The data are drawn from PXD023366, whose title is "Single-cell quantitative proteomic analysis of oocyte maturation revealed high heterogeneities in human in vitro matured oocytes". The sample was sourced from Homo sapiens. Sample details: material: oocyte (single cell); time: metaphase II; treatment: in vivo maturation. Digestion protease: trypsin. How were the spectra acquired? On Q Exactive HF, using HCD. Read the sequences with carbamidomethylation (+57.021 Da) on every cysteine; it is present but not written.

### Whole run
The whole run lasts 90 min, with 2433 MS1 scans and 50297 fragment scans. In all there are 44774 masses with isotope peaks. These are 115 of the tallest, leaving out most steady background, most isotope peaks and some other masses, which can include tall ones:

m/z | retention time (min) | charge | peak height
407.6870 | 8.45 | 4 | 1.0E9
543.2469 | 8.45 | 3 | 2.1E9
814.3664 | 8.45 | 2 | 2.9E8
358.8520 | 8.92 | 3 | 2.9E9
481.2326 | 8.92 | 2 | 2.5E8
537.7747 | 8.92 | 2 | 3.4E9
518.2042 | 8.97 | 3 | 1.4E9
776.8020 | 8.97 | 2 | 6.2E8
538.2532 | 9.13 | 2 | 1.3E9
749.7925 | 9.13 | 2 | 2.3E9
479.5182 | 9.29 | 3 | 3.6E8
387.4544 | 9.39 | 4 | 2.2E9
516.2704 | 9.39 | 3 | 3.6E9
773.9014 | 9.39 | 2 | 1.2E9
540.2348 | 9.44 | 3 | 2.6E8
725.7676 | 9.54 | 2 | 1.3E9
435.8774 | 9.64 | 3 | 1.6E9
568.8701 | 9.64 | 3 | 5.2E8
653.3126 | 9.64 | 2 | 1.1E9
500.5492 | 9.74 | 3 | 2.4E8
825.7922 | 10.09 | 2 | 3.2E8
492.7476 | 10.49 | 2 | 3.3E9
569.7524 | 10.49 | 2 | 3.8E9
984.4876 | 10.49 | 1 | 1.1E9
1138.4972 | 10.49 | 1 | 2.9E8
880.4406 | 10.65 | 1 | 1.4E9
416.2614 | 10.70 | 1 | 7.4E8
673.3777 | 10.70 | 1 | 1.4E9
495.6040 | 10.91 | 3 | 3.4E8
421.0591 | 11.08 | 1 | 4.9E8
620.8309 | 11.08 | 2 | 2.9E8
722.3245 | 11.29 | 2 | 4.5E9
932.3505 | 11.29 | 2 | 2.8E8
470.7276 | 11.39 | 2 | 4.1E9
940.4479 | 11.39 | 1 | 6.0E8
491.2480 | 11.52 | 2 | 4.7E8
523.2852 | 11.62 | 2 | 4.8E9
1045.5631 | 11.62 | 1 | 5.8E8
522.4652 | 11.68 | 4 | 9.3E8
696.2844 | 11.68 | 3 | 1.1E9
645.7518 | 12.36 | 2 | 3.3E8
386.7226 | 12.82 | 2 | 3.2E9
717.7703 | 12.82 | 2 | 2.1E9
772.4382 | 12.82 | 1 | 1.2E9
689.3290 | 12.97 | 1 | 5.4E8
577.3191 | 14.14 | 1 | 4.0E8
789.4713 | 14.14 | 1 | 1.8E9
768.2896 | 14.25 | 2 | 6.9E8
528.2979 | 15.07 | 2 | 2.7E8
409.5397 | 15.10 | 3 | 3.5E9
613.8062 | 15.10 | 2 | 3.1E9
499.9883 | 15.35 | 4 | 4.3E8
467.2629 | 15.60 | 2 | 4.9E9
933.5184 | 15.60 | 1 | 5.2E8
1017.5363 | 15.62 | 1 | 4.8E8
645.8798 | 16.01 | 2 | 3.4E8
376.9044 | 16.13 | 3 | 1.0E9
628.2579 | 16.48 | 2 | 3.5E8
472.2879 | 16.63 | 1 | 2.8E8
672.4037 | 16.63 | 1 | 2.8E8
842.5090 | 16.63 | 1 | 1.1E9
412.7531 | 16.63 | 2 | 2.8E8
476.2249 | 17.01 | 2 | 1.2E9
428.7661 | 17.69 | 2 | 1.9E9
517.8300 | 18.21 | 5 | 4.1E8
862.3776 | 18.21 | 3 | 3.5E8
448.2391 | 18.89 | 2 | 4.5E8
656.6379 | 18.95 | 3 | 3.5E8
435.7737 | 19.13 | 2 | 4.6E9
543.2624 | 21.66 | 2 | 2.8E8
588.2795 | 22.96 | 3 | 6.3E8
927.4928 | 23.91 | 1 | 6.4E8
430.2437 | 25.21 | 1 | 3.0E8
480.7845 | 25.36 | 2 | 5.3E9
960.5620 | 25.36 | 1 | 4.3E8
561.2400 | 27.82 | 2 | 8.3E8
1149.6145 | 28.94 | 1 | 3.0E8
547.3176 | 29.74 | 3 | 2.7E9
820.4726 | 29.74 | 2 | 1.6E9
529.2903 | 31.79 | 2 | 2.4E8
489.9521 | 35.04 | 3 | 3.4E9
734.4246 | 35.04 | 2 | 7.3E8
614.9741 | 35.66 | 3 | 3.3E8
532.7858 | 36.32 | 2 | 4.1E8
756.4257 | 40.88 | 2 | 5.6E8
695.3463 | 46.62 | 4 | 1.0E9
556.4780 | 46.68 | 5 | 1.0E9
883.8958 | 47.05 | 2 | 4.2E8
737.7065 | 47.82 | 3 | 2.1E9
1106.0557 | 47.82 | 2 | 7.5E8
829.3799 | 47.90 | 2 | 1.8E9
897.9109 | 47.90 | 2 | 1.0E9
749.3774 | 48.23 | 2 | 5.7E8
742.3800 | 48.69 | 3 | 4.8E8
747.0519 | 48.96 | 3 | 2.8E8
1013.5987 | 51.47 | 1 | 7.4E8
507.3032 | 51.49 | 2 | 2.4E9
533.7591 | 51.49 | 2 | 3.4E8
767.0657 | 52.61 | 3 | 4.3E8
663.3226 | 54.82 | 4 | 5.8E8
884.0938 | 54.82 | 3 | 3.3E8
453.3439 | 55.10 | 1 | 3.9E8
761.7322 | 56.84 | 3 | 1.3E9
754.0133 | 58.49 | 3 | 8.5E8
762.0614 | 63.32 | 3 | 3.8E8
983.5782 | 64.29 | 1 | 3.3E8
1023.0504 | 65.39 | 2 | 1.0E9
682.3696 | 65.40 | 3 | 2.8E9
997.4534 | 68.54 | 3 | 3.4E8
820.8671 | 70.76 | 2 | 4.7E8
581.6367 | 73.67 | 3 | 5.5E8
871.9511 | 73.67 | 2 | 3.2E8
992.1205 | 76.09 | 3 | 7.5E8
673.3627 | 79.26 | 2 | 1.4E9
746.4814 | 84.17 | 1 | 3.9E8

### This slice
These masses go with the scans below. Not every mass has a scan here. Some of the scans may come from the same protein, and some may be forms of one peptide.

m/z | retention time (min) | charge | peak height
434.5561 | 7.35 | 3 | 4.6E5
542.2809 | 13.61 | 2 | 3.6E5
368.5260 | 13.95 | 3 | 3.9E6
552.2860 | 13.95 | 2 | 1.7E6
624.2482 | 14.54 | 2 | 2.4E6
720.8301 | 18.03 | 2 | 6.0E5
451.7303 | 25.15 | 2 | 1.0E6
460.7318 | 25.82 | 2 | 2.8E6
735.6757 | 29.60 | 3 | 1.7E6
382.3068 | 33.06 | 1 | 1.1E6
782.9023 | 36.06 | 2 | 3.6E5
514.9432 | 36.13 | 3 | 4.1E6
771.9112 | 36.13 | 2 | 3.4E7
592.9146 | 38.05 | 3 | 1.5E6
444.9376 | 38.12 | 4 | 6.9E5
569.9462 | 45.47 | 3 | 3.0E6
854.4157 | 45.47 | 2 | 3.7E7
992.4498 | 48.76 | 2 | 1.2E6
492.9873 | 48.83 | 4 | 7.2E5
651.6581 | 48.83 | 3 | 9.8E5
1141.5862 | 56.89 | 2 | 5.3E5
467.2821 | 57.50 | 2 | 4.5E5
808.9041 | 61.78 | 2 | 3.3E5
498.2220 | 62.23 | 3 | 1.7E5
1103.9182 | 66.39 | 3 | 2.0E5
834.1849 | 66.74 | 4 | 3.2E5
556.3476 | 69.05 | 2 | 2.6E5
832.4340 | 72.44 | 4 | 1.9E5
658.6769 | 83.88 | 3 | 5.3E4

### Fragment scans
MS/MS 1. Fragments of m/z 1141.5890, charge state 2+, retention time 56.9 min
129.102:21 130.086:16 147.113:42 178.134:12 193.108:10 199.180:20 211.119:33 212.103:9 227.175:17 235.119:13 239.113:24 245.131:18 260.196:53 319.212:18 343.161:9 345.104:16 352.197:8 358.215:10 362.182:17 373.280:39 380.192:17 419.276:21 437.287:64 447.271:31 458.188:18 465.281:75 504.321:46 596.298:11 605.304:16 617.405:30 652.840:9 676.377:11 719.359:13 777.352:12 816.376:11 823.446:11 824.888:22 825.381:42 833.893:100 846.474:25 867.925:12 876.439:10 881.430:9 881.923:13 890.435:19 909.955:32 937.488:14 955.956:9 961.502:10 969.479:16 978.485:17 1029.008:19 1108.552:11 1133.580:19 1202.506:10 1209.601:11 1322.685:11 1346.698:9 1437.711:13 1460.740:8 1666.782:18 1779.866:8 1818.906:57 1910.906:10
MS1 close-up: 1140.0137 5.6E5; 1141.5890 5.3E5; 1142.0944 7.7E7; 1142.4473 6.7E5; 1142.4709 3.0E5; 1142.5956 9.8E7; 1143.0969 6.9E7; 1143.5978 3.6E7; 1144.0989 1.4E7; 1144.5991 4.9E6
Marked peaks: no assignments
Putative peptide: no reliable match

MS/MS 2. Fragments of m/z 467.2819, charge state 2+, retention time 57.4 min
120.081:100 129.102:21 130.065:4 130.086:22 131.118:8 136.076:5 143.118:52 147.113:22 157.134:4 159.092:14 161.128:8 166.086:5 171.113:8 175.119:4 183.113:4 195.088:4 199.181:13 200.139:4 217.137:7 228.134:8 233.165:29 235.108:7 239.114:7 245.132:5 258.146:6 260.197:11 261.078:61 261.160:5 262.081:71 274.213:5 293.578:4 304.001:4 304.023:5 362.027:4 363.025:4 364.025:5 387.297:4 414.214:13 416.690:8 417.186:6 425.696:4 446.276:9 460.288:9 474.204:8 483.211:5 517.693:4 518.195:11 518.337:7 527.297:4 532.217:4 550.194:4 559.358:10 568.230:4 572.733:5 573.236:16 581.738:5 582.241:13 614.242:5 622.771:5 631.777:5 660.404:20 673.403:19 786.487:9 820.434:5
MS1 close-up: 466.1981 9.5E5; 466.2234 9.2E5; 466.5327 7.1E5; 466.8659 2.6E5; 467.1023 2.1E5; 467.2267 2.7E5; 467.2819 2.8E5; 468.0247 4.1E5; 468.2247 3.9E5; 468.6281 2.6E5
Marked peaks:
147.11: y1 +K
260.20: y2 +L
446.28: y3 +W
559.36: y4 +L
673.40: y5 +N
786.49: y6 +L
261.16: b2 +FL
129.10: y1-18
130.09: y1-17
233.17: a2
414.21: NLW internal
527.30: LNLW internal
120.08: imm. F
159.09: imm. W
Putative peptide: FLNLWLK (very high)

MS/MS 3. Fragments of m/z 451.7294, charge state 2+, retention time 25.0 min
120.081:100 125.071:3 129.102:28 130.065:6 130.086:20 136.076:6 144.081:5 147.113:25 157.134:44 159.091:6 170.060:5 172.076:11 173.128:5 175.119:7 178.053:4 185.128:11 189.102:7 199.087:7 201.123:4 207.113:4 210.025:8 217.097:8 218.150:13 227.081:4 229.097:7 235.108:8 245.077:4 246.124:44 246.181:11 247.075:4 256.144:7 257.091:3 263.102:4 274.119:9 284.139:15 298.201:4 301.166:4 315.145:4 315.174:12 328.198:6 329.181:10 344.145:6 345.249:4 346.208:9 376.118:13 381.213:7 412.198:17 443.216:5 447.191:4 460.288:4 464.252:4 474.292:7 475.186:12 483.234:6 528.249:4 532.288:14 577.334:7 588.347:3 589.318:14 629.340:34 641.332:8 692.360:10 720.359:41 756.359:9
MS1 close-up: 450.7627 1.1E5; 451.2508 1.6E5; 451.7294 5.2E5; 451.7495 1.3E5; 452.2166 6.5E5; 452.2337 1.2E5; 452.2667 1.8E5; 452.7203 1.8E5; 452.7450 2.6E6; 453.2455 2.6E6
Marked peaks:
147.11: y1 +K
218.15: y2 +A
346.21: y3 +Q
532.29: y4 +W
629.34: y5 +P
315.17: y5^2
274.12: b3 +GS[Dehydrated]F
129.10: y1-18
130.09: y1-17
201.12: y2-17
328.20: y3-18
329.18: y3-17
246.12: a3
443.22: p-17^2
189.10: S[Dehydrated]F-28 internal
199.09: S[Dehydrated]F-18 internal
217.10: S[Dehydrated]F internal
256.14: PW-28 internal
284.14: PW internal
315.15: WQ internal
412.20: PWQ internal
483.23: PWQA internal
120.08: imm. F
159.09: imm. W
Putative peptide: GS[Dehydrated]FPWQAK (high)

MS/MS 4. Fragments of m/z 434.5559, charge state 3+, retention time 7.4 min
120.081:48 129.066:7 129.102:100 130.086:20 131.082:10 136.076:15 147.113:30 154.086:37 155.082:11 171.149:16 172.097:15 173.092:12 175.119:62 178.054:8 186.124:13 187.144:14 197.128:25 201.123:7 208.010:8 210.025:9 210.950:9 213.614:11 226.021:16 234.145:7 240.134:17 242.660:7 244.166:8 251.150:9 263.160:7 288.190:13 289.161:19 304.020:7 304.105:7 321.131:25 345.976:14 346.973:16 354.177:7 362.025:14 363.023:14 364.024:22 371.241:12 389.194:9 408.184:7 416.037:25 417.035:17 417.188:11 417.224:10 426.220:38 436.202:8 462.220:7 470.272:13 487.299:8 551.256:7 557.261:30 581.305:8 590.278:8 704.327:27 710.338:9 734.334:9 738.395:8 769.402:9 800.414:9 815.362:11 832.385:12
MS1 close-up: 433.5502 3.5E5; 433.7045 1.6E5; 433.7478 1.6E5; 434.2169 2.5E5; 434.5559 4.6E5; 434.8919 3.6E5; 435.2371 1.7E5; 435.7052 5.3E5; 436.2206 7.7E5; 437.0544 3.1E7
Marked peaks:
175.12: y1 +R
289.16: y2 +N
426.22: y3 +H
213.61: y3^2
557.26: y4 +M
704.33: y5 +F
832.39: y6 +Q
470.27: b4
815.36: y6-17
408.18: y6-17^2
240.13: b2-17
120.08: b2-18^2
354.18: b3-17
581.31: b5-17
Putative peptide: KQNVQFMHNR (very high)

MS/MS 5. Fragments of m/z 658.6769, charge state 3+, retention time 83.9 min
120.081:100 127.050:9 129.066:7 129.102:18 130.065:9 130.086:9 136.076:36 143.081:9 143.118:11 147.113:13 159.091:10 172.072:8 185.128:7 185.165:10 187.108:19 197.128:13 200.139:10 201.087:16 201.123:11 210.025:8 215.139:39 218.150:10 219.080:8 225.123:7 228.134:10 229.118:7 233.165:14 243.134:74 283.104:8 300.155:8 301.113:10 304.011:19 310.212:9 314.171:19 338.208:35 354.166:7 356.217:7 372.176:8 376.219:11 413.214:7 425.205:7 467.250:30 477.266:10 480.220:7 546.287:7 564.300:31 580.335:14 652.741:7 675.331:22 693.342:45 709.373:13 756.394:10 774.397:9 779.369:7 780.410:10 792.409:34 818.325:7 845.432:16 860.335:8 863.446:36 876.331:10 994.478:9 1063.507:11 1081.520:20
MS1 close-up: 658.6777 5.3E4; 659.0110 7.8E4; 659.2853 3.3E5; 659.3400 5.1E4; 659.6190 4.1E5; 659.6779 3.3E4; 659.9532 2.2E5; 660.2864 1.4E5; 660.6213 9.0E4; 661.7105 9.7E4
Marked peaks:
147.11: y1 +K
218.15: y2 +A
376.22: y4 +GT
477.27: y5 +T
564.30: y6 +S
693.34: y7 +E
792.41: y8 +V
863.45: y9 +A
994.48: y10 +M
1081.52: y11 +S
243.13: b2 +EL
356.22: b3 +L
709.37: b6 +ELE[Dehydrated]
780.41: b7 +A
129.10: y1-18
130.09: y1-17
200.14: y2-18
201.12: y2-17
546.29: y6-18
675.33: y7-18
774.40: y8-18
845.43: y9-18
1063.51: y11-18
225.12: b2-18
338.21: b3-18
467.25: b4-18
580.34: b5-18
215.14: a2
185.13: AL internal
219.08: SM internal
229.12: VE internal
300.16: AVE internal
354.17: ELE[Dehydrated] internal
425.21: ELE[Dehydrated]A internal
Putative peptide: ELLELE[Dehydrated]ALSMAVESTGTAK (low); else ELLE[Dehydrated]LEALSMAVESTGTAK (very low); else ELLELEALS[Dehydrated]MAVESTGTAK (very low)

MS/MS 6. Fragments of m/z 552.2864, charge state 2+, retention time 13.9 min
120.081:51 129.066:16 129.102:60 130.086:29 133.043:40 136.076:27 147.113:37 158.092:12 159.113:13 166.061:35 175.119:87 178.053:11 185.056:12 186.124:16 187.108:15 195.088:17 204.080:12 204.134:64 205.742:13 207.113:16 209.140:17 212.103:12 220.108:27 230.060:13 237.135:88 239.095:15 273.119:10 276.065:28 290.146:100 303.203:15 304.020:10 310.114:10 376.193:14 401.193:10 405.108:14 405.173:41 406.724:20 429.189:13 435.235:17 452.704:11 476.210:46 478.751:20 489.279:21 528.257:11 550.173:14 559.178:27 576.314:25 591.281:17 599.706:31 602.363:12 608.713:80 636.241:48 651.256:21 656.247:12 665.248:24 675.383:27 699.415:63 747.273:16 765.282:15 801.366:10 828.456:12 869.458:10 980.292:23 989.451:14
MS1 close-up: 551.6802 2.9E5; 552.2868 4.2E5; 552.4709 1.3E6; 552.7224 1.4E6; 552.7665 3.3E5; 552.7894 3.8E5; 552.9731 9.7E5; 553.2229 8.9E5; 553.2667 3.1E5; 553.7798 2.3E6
Marked peaks:
147.11: y1 +K
204.13: y2 +G
303.20: y3 +V
489.28: y4 +W
576.31: y5 +S
675.38: y6 +V
406.72: y7^2 +H
869.46: y8 +G
435.24: y8^2
478.75: y9^2 +S
429.19: b4
528.26: b5 +V
801.37: b7 +SW
129.10: y1-18
130.09: y1-17
186.12: y2-18
187.11: y2-17
207.11: a2
401.19: a4
120.08: imm. F
Putative peptide: FSGHVSWVGK (very high)
Further peaks fit a co-eluting peptide: CDEPILSNR/2 at m/z 552.26, with y1 175.12, b2 276.07, y3 376.19, b3 405.11, y5 602.36, y6 699.42, y7 828.46

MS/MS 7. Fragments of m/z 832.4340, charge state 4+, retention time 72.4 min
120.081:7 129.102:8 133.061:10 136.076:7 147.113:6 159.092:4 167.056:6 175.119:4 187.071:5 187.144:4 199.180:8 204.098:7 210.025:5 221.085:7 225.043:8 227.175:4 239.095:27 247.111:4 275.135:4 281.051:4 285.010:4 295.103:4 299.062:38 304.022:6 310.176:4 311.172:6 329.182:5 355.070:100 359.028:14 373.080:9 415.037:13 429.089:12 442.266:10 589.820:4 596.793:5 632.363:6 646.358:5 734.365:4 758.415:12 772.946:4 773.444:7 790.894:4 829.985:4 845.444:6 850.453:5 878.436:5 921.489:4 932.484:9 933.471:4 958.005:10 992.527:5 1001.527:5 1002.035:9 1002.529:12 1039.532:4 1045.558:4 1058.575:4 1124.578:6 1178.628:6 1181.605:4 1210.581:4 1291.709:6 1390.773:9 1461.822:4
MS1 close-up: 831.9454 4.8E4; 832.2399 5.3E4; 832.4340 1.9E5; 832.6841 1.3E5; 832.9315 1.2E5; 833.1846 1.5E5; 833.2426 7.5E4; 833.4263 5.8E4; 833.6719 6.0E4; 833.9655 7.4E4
Marked peaks:
175.12: y1 +R
758.42: y7
845.44: y8 +S
932.48: y9 +S
1045.56: y10 +L
1002.53: y18^2
227.18: b2 +II
1210.58: b11
596.79: b11-18^2
199.18: a2
120.08: imm. F
Putative peptide: IITHPNFN[Deamidated]GNTLDNDIM[Oxidation]LIKLSSPATLNSR (moderate); else IITHPNFNGN[Deamidated]TLDNDIM[Oxidation]LIKLSSPATLNSR (very low); else IITHPN[Deamidated]FNGNTLDNDIM[Oxidation]LIKLSSPATLNSR (very low)

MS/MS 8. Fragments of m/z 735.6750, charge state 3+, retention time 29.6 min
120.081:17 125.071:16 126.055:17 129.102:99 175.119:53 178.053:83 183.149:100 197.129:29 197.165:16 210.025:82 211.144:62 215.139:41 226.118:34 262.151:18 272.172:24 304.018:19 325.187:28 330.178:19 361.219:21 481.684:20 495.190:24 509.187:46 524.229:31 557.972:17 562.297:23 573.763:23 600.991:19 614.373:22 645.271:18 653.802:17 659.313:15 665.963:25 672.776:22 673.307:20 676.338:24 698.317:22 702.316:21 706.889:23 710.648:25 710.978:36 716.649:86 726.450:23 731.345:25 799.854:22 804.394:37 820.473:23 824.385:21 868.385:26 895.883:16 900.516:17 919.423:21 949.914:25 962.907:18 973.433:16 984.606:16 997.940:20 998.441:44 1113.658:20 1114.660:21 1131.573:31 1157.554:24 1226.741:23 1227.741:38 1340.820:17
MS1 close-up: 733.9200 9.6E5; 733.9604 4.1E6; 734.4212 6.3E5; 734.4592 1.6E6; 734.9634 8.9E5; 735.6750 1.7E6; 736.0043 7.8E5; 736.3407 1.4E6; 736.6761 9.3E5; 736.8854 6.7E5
Marked peaks: no assignments
Putative peptide: no reliable match

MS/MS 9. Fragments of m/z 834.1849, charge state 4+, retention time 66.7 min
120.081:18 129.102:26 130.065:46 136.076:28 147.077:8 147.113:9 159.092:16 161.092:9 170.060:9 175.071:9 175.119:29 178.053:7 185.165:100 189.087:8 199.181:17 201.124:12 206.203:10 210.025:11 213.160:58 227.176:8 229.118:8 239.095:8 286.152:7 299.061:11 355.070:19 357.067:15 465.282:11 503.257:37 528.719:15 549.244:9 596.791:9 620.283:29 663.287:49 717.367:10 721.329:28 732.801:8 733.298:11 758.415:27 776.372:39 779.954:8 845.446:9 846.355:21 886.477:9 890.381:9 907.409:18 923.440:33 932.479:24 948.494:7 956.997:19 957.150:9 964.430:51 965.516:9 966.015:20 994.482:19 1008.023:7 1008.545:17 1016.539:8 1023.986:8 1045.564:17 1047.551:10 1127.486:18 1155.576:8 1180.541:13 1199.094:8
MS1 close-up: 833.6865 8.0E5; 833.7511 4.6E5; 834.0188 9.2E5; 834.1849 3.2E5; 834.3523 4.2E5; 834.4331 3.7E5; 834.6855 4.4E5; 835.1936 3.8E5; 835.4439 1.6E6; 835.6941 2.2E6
Marked peaks:
175.12: y1 +R
758.42: y7
845.45: y8 +S
932.48: y9 +S
1045.56: y10 +L
1199.09: y22^2
227.18: b2 +II
465.28: b4 +TH
596.79: b11-17^2
199.18: a2
120.08: imm. F
Putative peptide: IITHPNFNGNTLDNDIMLIKLSSPATLNSR with an aluminium ion in place of three protons (+23.958 Da); the site is not settled (low)

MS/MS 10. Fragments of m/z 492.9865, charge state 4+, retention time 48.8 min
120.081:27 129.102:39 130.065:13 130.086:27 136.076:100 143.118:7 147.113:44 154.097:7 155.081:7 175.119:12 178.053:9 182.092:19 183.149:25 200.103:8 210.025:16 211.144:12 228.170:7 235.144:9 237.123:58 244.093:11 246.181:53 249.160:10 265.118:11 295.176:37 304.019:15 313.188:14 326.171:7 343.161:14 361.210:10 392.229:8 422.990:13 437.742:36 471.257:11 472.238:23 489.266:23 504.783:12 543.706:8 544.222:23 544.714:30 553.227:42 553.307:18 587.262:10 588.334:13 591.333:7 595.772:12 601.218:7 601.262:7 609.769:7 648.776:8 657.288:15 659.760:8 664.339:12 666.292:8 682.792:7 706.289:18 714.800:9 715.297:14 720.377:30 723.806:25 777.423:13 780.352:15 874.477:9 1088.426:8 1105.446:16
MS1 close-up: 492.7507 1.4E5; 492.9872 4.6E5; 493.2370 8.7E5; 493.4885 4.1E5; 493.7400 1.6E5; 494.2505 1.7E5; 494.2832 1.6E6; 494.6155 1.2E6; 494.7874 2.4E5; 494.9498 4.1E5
Marked peaks:
147.11: y1 +K
246.18: y2 +V
361.21: y3 +D
489.27: y4 +Q
588.33: y5 +V
723.81: y12^2
780.35: y13^2 +L
200.10: b2 +QA
313.19: b3 +I
1105.45: b10
129.10: y1-18
130.09: y1-17
228.17: y2-18
471.26: y4-18
472.24: y4-17
714.80: y12-18^2
715.30: y12-17^2
182.09: b2-18
295.18: b3-18
392.23: b4-18
1088.43: b10-17
183.15: IP-28 internal
211.14: IP internal
244.09: EN internal
343.16: VQD internal
136.08: imm. Y
Putative peptide: QAIPLDENEGIYVQDVK plus a calcium ion in place of two protons (+37.947 Da), site not determined (high)

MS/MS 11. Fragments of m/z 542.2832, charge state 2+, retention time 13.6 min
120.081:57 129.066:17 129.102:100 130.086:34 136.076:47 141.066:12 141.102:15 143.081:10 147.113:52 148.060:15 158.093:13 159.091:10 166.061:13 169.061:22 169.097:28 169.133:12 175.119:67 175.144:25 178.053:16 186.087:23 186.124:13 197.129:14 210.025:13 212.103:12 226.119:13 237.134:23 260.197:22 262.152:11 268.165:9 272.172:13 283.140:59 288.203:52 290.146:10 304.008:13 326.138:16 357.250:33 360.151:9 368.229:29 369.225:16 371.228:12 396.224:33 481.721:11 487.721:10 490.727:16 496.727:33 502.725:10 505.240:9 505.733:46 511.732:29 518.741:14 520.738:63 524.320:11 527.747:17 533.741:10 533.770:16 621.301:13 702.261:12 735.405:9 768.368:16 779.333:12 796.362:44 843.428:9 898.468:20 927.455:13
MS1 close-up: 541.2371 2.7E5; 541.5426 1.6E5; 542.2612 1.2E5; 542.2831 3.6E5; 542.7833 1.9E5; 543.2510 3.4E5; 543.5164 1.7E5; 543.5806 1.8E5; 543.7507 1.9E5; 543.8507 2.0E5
Marked peaks:
175.12: y1 +R
288.20: y2 +I
927.46: y7
796.36: b6
158.09: y1-17
779.33: b6-17
768.37: a6
533.77: p-17^2
120.08: imm. F
136.08: imm. Y
Putative peptide: RAFEYEIR (high)

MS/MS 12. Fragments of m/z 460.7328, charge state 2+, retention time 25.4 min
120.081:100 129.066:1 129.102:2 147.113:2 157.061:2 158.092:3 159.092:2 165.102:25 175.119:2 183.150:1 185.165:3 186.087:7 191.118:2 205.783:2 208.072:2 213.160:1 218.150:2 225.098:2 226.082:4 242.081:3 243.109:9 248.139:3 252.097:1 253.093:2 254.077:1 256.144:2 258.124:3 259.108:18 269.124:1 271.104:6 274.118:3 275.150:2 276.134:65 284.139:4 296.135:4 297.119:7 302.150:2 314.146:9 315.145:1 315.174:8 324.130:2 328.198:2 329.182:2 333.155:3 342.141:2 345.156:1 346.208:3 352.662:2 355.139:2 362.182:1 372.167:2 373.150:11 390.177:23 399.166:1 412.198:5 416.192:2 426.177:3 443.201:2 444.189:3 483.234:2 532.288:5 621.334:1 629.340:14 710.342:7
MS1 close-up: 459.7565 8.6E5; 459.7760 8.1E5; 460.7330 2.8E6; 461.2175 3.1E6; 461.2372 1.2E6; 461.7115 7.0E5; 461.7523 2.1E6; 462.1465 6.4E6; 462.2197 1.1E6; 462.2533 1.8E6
Relative to scan 3, this peptide measures about 18.01 Da heavier. Shared peaks include scan 3's y1, y2, y3, y4, y5 and y5^2.
Marked peaks:
147.11: y1 +K
218.15: y2 +A
346.21: y3 +Q
532.29: y4 +W
629.34: y5 +P
315.17: y5^2
129.10: y1-18
328.20: y3-18
329.18: y3-17
274.12: b3-18
412.20: PWQ internal
483.23: PWQA internal
120.08: imm. F
159.09: imm. W
Putative peptide: GSFPWQAK (high)

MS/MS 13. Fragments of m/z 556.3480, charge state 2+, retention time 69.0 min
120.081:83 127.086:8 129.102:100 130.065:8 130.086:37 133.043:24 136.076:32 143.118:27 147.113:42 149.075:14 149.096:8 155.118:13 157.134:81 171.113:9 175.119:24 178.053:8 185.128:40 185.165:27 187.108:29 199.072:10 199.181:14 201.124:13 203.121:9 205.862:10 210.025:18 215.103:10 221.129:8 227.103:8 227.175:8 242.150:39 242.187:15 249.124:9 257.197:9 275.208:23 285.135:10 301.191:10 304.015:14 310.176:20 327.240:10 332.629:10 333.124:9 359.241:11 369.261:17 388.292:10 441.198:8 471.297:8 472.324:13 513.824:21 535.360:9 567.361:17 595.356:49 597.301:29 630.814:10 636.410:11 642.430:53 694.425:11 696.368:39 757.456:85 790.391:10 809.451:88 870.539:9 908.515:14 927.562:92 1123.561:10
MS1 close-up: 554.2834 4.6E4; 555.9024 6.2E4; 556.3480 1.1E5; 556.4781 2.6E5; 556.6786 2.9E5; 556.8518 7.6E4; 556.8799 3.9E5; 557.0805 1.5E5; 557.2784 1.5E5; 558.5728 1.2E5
Marked peaks:
175.12: y1 +R
359.24: y3 +AL
472.32: y4 +L
642.43: y6 +GL
757.46: y7 +D
870.54: y8 +I
927.56: y9 +G
185.13: b2 +AL
242.15: b3 +G
157.13: a2
Putative peptide: ALGIDGLLALR (very high)
Further peaks fit a co-eluting peptide: LVRPEVDVMCTAFHDNEETFLKK/5 at m/z 556.48, with y1 147.11, y2 275.21, b3 369.26, y3 388.29, y4 535.36, b5 595.36, y5 636.41, b6 694.43, b7 809.45, b8 908.52, y9 1123.56

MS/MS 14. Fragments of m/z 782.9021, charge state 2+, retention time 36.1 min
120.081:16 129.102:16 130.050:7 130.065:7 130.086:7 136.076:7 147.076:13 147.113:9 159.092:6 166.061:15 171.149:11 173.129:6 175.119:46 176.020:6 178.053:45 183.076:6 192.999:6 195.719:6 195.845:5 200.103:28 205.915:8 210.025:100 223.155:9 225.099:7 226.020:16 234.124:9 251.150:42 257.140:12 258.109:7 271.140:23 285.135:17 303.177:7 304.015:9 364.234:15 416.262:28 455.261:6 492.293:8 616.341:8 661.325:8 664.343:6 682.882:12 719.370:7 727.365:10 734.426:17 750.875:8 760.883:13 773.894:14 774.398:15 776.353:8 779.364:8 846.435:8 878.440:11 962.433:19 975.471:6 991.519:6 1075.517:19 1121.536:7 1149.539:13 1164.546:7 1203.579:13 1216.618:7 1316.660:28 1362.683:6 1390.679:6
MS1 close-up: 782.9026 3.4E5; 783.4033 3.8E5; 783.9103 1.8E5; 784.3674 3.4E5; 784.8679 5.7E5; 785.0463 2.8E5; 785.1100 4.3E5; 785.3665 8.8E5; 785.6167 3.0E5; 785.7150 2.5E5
Marked peaks:
175.12: y1 +R
303.18: y2 +Q
416.26: y3 +L
616.34: y5 +AE
846.44: y7 +TE
200.10: b2 +AQ
271.14: b3 +A
455.26: b5 +LA
719.37: b7 +IE[Cation:Na]
1149.54: b11
1390.68: b13 +LQ
1164.55: y10-17
183.08: b2-17
1362.68: a13
773.89: p-18^2
774.40: p-18^2 M+1
Putative peptide: AQALAIETEAELQR plus a sodium ion in place of a proton (+21.982 Da), site not determined (high)

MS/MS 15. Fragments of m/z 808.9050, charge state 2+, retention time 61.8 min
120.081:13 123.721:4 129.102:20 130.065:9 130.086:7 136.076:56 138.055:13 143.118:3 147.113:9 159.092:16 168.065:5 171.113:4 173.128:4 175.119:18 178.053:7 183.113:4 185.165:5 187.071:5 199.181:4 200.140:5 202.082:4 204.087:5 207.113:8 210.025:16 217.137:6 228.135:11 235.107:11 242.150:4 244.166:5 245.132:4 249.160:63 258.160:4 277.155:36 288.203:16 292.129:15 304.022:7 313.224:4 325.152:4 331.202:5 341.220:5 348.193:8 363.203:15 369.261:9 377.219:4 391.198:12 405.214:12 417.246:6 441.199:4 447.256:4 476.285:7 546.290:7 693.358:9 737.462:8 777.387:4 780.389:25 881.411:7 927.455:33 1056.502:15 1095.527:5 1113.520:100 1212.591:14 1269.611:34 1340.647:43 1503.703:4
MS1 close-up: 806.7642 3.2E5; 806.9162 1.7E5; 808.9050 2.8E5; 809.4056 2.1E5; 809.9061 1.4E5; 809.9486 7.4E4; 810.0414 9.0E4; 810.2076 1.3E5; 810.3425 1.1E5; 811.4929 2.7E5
Marked peaks:
175.12: y1 +R
288.20: y2 +I
417.25: y3 +E
546.29: y4 +E
693.36: y5 +F
780.39: y6 +S
927.46: y7 +F
1056.50: y8 +E
1113.52: y9 +G
1212.59: y10 +V
1269.61: y11 +G
1340.65: y12 +A
1503.70: y13 +Y
277.16: b2 +IY
348.19: b3 +A
405.21: b4 +G
249.16: a2
377.22: a4
187.07: GE internal
207.11: YA-28 internal
228.14: AGV internal
235.11: YA internal
292.13: YAG internal
391.20: YAGV internal
120.08: imm. F
136.08: imm. Y
Putative peptide: IYAGVGEFSFEEIR (very high)

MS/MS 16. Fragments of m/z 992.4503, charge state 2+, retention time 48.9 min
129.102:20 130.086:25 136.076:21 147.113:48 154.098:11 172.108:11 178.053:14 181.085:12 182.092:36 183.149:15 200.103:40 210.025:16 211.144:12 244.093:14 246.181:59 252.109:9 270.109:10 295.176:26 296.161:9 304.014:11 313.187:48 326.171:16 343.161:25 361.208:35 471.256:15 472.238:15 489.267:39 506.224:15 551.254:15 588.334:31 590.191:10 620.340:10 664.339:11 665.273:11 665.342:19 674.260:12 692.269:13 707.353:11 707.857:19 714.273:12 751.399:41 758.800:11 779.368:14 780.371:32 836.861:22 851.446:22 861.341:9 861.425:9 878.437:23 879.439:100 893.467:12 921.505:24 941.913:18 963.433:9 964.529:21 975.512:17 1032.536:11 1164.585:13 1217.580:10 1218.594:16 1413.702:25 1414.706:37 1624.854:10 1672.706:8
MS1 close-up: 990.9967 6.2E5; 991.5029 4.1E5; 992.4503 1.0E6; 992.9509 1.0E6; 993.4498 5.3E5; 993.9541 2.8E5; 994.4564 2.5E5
Relative to scan 10, the neutral mass is about 14.97 Da heavier. The peaks in common include scan 10's b2, b3, y1, y2, y3, y4 and y5.
Marked peaks:
147.11: y1 +K
246.18: y2 +V
361.21: y3 +D
489.27: y4 +Q
588.33: y5 +V
751.40: y6 +Y
921.51: y8 +GI
1164.59: y10 +NE
200.10: b2 +QA
313.19: b3 +I
129.10: y1-18
130.09: y1-17
471.26: y4-18
472.24: y4-17
1032.54: y9-18
182.09: b2-18
295.18: b3-18
296.16: b3-17
172.11: a2
183.15: IP-28 internal
211.14: IP internal
244.09: EN internal
343.16: VQD internal
506.22: YVQD internal
136.08: imm. Y
Putative peptide: QAIPLDENEGIYVQDVK plus an iron(III) ion in place of three protons (+52.911 Da), site not determined (high)

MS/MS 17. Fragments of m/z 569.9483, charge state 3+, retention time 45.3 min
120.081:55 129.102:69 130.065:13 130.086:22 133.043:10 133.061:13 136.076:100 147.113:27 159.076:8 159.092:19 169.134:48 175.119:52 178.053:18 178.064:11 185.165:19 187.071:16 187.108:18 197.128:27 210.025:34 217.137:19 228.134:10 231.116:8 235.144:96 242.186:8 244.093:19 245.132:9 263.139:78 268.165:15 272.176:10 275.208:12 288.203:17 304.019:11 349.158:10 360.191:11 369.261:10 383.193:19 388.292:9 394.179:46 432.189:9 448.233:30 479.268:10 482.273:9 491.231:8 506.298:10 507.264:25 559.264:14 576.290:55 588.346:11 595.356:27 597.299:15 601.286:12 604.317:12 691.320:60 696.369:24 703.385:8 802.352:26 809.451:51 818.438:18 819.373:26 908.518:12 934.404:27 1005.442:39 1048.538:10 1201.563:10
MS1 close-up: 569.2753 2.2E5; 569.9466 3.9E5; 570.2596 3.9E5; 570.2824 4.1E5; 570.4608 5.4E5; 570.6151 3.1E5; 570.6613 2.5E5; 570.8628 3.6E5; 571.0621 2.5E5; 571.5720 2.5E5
Marked peaks:
175.12: y1 +R
288.20: y2 +I
448.23: y3 +C
576.29: y4 +Q
691.32: y5 +D
819.37: y6 +Q
934.40: y7 +D
1005.44: y8 +A
1201.56: y10 +PV
601.29: y10^2
263.14: b2 +YV
394.18: b3 +M
507.26: b4 +L
604.32: b5 +P
703.39: b6 +V
559.26: y4-17
802.35: y6-17
245.13: b2-18
235.14: a2
479.27: a4
159.08: AD-28 internal
169.13: PV-28 internal
187.07: AD internal
197.13: PV internal
231.12: VM internal
244.09: DQ internal
268.17: PVA internal
383.19: PVAD internal
133.04: imm. C(cam)
136.08: imm. Y
Putative peptide: YVMLPVADQDQCIR (very high)

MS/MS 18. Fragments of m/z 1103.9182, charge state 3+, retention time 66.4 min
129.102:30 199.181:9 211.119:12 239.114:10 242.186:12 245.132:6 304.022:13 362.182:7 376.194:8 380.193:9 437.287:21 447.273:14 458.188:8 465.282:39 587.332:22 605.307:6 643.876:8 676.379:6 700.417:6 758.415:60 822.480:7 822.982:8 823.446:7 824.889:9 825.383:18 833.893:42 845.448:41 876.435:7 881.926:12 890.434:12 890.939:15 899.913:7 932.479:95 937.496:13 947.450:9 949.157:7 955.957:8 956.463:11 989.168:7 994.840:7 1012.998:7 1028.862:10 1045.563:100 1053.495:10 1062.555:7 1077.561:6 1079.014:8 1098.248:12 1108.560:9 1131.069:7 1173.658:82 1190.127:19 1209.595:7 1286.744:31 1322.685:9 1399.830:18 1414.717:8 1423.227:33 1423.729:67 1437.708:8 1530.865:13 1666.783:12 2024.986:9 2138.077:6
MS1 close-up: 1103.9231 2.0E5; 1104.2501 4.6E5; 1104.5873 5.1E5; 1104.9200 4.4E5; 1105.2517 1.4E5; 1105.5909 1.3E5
Marked peaks:
376.19: y3 +NSR
758.42: y7
845.45: y8 +S
932.48: y9 +S
1045.56: y10 +L
1173.66: y11 +K
587.33: y11^2
1286.74: y12 +I
643.88: y12^2
1399.83: y13 +L
700.42: y13^2
1530.87: y14 +M
822.48: y15^2 +I
1423.23: y26^2
994.84: y27^3 +H
465.28: b4
676.38: b6 +PN
823.45: b7 +F
937.50: b8 +N
1108.56: b10 +GN
1209.60: b11 +T
605.31: b11^2
1322.69: b12 +L
1437.71: b13 +D
1666.78: b15 +ND
833.89: b15^2
890.43: b16^2 +I
955.96: b17^2 +M
1414.72: y26-17^2
447.27: b4-18
824.89: b15-18^2
825.38: b15-17^2
881.93: b16-17^2
947.45: b17-17^2
199.18: a2
437.29: a4
1098.25: p-17^3
211.12: TH-28 internal
239.11: TH internal
242.19: IK internal
245.13: IM internal
458.19: LDND internal
822.98: y15^2 M+1
890.94: b16^2 M+1
956.46: b17^2 M+1
1423.73: y26^2 M+1
Putative peptide: IITHPNFNGNTLDNDIMLIKLSSPATLNSR (very high)

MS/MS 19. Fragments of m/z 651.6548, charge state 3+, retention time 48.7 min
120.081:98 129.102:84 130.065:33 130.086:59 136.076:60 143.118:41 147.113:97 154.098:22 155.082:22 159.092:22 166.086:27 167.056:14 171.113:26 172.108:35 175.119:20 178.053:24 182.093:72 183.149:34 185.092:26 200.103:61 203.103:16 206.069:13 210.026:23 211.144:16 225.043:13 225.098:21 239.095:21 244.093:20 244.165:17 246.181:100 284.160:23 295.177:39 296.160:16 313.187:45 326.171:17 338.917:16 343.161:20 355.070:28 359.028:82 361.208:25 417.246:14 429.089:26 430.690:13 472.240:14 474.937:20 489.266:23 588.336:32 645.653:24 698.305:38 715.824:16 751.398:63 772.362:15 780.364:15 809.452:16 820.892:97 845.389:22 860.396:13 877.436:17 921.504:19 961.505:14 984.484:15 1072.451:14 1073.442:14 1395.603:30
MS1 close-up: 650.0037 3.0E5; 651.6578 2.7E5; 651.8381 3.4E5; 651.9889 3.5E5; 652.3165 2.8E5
Relative to scan 10, this peptide measures about 15.97 Da lighter. Recurring here: that scan's b2, b3, y1, y2, y3, y4 and y5. Shifted by that mass, divided by the ion's charge: scan 10's y12^2 to 715.82, y13^2 to 772.36.
Marked peaks:
147.11: y1 +K
246.18: y2 +V
361.21: y3 +D
489.27: y4 +Q
588.34: y5 +V
751.40: y6 +Y
921.50: y8 +GI
715.82: y12^2
772.36: y13^2 +L
820.89: y14^2 +P
877.44: y15^2 +I
200.10: b2 +QA
313.19: b3 +I
129.10: y1-18
130.09: y1-17
472.24: y4-17
182.09: b2-18
295.18: b3-18
296.16: b3-17
1072.45: b10-17
172.11: a2
645.65: p-18^3
143.12: GI-28 internal
171.11: GI internal
183.15: IP-28 internal
211.14: IP internal
244.09: EN internal
343.16: VQD internal
136.08: imm. Y
Putative peptide: QAIPLDENEGIYVQDVK, carrying a sodium ion in place of a proton (+21.982 Da) at an undetermined site (high)

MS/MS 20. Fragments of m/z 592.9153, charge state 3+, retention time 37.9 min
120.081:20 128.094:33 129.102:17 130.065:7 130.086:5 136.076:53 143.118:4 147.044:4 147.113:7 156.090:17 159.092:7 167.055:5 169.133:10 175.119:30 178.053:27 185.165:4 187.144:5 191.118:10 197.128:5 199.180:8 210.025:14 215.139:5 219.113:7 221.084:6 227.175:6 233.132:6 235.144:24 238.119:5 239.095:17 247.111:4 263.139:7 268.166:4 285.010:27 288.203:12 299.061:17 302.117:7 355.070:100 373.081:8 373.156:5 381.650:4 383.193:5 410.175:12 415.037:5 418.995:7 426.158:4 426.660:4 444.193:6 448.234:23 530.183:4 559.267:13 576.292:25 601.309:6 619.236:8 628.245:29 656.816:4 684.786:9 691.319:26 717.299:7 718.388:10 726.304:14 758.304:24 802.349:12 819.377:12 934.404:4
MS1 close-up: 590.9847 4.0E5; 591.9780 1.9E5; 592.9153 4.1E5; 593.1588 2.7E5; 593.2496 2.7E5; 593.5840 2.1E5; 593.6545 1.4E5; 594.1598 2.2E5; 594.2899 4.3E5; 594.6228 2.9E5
Against scan 17, this peptide measures about 68.90 Da heavier. The peaks in common include that scan's b2, y1, y2, y3, y4, y5 and y6.
Marked peaks:
175.12: y1 +R
288.20: y2 +I
448.23: y3 +C
576.29: y4 +Q
691.32: y5 +D
819.38: y6 +Q
263.14: b2 +YV
410.18: b3 +M[Oxidation]
559.27: y4-17
802.35: y6-17
235.14: a2
268.17: PVA internal
136.08: imm. Y
Putative peptide: YVM[Oxidation]LPVADQDQCIR and an iron(III) ion in place of three protons (+52.911 Da), position not fixed by the fragments (high)

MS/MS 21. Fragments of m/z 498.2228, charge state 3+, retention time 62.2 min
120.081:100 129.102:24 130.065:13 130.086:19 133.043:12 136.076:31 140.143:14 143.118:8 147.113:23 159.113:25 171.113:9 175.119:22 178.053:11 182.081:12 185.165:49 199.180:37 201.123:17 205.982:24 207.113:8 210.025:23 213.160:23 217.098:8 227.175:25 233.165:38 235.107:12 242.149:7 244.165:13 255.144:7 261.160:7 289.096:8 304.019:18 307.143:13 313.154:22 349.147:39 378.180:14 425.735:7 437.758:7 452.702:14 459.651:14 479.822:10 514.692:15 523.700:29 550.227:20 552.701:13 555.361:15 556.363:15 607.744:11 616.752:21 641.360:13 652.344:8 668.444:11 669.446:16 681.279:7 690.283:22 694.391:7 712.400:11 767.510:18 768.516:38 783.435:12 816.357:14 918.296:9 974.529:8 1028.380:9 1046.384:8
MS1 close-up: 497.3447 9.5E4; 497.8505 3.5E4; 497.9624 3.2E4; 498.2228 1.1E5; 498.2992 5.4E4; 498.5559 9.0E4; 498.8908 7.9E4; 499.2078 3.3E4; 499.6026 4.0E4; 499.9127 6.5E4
Marked peaks:
147.11: y1 +K
307.14: y2 +C
378.18: y3 +A
550.23: y5 +GD
1046.38: y9
523.70: y9^2
616.75: y11^2 +SV
690.28: y12^2 +F
261.16: b2 +LF
129.10: y1-18
130.09: y1-17
1028.38: y9-18
514.69: y9-18^2
607.74: y11-18^2
681.28: y12-18^2
233.17: a2
120.08: imm. F
133.04: imm. C(cam)
Putative peptide: LFSVPDFVGDACK plus a potassium ion in place of a proton (+37.956 Da), site not determined (high)

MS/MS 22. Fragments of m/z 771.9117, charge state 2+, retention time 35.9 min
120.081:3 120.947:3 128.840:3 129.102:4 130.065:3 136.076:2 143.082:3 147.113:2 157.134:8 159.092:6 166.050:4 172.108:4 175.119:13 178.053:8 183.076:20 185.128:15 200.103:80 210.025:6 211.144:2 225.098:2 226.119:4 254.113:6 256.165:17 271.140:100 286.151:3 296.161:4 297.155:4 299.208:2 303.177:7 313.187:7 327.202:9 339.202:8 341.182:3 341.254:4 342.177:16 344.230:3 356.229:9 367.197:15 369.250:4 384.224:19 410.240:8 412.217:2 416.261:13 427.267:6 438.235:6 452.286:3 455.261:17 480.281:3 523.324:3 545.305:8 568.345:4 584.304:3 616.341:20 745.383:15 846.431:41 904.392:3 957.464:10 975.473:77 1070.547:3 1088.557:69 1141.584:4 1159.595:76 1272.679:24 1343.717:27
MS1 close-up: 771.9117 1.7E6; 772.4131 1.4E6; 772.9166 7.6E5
Relative to scan 14, the neutral mass is about 21.98 Da lighter. The peaks in common include that scan's b2, b3, b5, y1, y2, y3, y5 and y7.
Marked peaks:
175.12: y1 +R
303.18: y2 +Q
416.26: y3 +L
545.31: y4 +E
616.34: y5 +A
745.38: y6 +E
846.43: y7 +T
975.47: y8 +E
1088.56: y9 +I
1159.60: y10 +A
1272.68: y11 +L
1343.72: y12 +A
200.10: b2 +AQ
271.14: b3 +A
384.22: b4 +L
455.26: b5 +A
568.35: b6 +I
286.15: y2-17
957.46: y8-18
1070.55: y9-18
1141.58: y10-18
183.08: b2-17
254.11: b3-17
367.20: b4-17
438.24: b5-17
172.11: a2
356.23: a4
427.27: a5
157.13: AL-28 internal
185.13: AL internal
256.17: ALA internal
313.19: QAL internal
369.25: ALAI internal
Putative peptide: AQALAIETEAELQR (very high)

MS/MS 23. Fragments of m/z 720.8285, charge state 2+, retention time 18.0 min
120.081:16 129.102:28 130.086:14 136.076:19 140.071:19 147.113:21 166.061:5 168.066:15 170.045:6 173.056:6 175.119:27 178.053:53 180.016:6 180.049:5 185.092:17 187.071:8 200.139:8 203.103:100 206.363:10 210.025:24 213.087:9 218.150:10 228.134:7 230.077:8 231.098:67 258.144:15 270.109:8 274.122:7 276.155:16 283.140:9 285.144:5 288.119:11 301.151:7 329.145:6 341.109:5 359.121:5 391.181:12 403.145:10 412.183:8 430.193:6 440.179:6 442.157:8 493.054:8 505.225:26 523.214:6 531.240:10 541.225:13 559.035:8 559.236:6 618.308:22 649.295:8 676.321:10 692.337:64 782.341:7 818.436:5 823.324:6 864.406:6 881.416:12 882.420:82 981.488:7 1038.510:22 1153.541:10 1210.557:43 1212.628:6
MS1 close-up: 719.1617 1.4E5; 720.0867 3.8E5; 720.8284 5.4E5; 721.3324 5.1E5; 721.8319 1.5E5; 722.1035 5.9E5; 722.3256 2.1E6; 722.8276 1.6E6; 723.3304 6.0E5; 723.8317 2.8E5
Marked peaks:
147.11: y1 +K
276.16: y2 +E
391.18: y3 +N[Deamidated]
505.23: y4 +N
618.31: y5 +L
882.42: y7 +YT
981.49: y8 +V
1038.51: y9 +G
1153.54: y10 +D
1210.56: y11 +G
231.10: b2 +TE
288.12: b3 +G
403.15: b4 +D
559.24: b6 +GV
129.10: y1-18
130.09: y1-17
258.14: y2-18
864.41: y7-18
213.09: b2-18
270.11: b3-18
442.16: b5-18
541.23: b6-18
203.10: a2
531.24: a6
173.06: GD internal
187.07: EG internal
200.14: LN-28 internal
228.13: LN internal
230.08: NN[Deamidated] internal
329.15: GDGV internal
341.11: NN[Deamidated]E-18 internal
359.12: NN[Deamidated]E internal
136.08: imm. Y
Putative peptide: TEGDGVYTLNN[Deamidated]EK (very high)

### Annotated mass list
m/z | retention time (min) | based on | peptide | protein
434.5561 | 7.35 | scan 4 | KQNVQFMHNR | USP9X
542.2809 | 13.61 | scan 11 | RAFEYEIR | BUB1B
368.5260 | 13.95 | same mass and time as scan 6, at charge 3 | FSGHVSWVGK | ACOT9
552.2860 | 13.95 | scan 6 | FSGHVSWVGK | ACOT9
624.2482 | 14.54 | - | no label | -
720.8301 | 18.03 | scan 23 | TEGDGVYTLNN[Deamidated]EK | HP
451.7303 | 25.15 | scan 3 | GS[Dehydrated]FPWQAK | HP (or a close relative)
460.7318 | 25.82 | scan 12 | GSFPWQAK | HP (or a close relative)
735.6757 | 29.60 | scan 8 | no label | -
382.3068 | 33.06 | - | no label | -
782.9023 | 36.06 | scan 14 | AQALAIETEAELQR, carrying a sodium ion in place of a proton (+21.982 Da) at an undetermined site | MVP
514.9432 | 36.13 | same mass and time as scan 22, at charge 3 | AQALAIETEAELQR | MVP
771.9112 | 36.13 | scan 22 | AQALAIETEAELQR | MVP
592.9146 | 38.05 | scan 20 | YVM[Oxidation]LPVADQDQCIR with an iron(III) ion in place of three protons (+52.911 Da); the site is not settled | HP
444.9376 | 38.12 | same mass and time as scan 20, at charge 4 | YVM[Oxidation]LPVADQDQCIR + an iron(III) ion in place of three protons (+52.911 Da) (site open) | HP
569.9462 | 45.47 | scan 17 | YVMLPVADQDQCIR | HP
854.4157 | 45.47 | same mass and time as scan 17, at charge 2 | YVMLPVADQDQCIR | HP
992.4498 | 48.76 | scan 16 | QAIPLDENEGIYVQDVK plus an iron(III) ion in place of three protons (+52.911 Da), site not determined | MVP
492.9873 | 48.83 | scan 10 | QAIPLDENEGIYVQDVK, carrying a calcium ion in place of two protons (+37.947 Da) at an undetermined site | MVP
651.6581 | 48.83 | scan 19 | QAIPLDENEGIYVQDVK with a sodium ion in place of a proton (+21.982 Da) (unlocalised) | MVP
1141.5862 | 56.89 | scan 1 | no label | -
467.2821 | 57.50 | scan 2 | FLNLWLK | BUB1B
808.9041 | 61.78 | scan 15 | IYAGVGEFSFEEIR | BUB1B
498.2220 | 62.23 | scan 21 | LFSVPDFVGDACK + a potassium ion in place of a proton (+37.956 Da) (site open) | MVP
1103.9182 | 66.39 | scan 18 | IITHPNFNGNTLDNDIMLIKLSSPATLNSR | Trypsin (P00761) of Sus scrofa, a contaminant
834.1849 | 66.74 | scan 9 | IITHPNFNGNTLDNDIMLIKLSSPATLNSR and an aluminium ion in place of three protons (+23.958 Da), position not fixed by the fragments (only a guess) | Trypsin (P00761) of Sus scrofa, a contaminant, if the peptide is right
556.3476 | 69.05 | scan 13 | ALGIDGLLALR | TARBP1
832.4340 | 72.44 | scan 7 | IITHPNFN[Deamidated]GNTLDNDIM[Oxidation]LIKLSSPATLNSR (site uncertain) | Trypsin (P00761) of Sus scrofa, a contaminant
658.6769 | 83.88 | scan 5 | ELLELE[Dehydrated]ALSMAVESTGTAK (site uncertain) | MVP

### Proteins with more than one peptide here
- Scans 2, 11 and 15: 3 peptides of Mitotic checkpoint serine/threonine-protein kinase BUB1 beta (BUB1B, O60566). These scans cover residues 60-67, 121-127 and 403-416 of its 1050 residues.
- Scans 3, 12, 17, 20 and 23: 3 peptides of Haptoglobin (HP, P00738). These scans cover residues 119-131, 171-178 and 298-311 of its 406 residues. 1 of the peptides could also come from a close relative.
- Scans 5, 10, 14, 16, 19, 21 and 22: 4 peptides of Major vault protein (MVP, Q14764). These scans cover residues 378-394, 561-573, 705-723 and 748-761 of its 893 residues.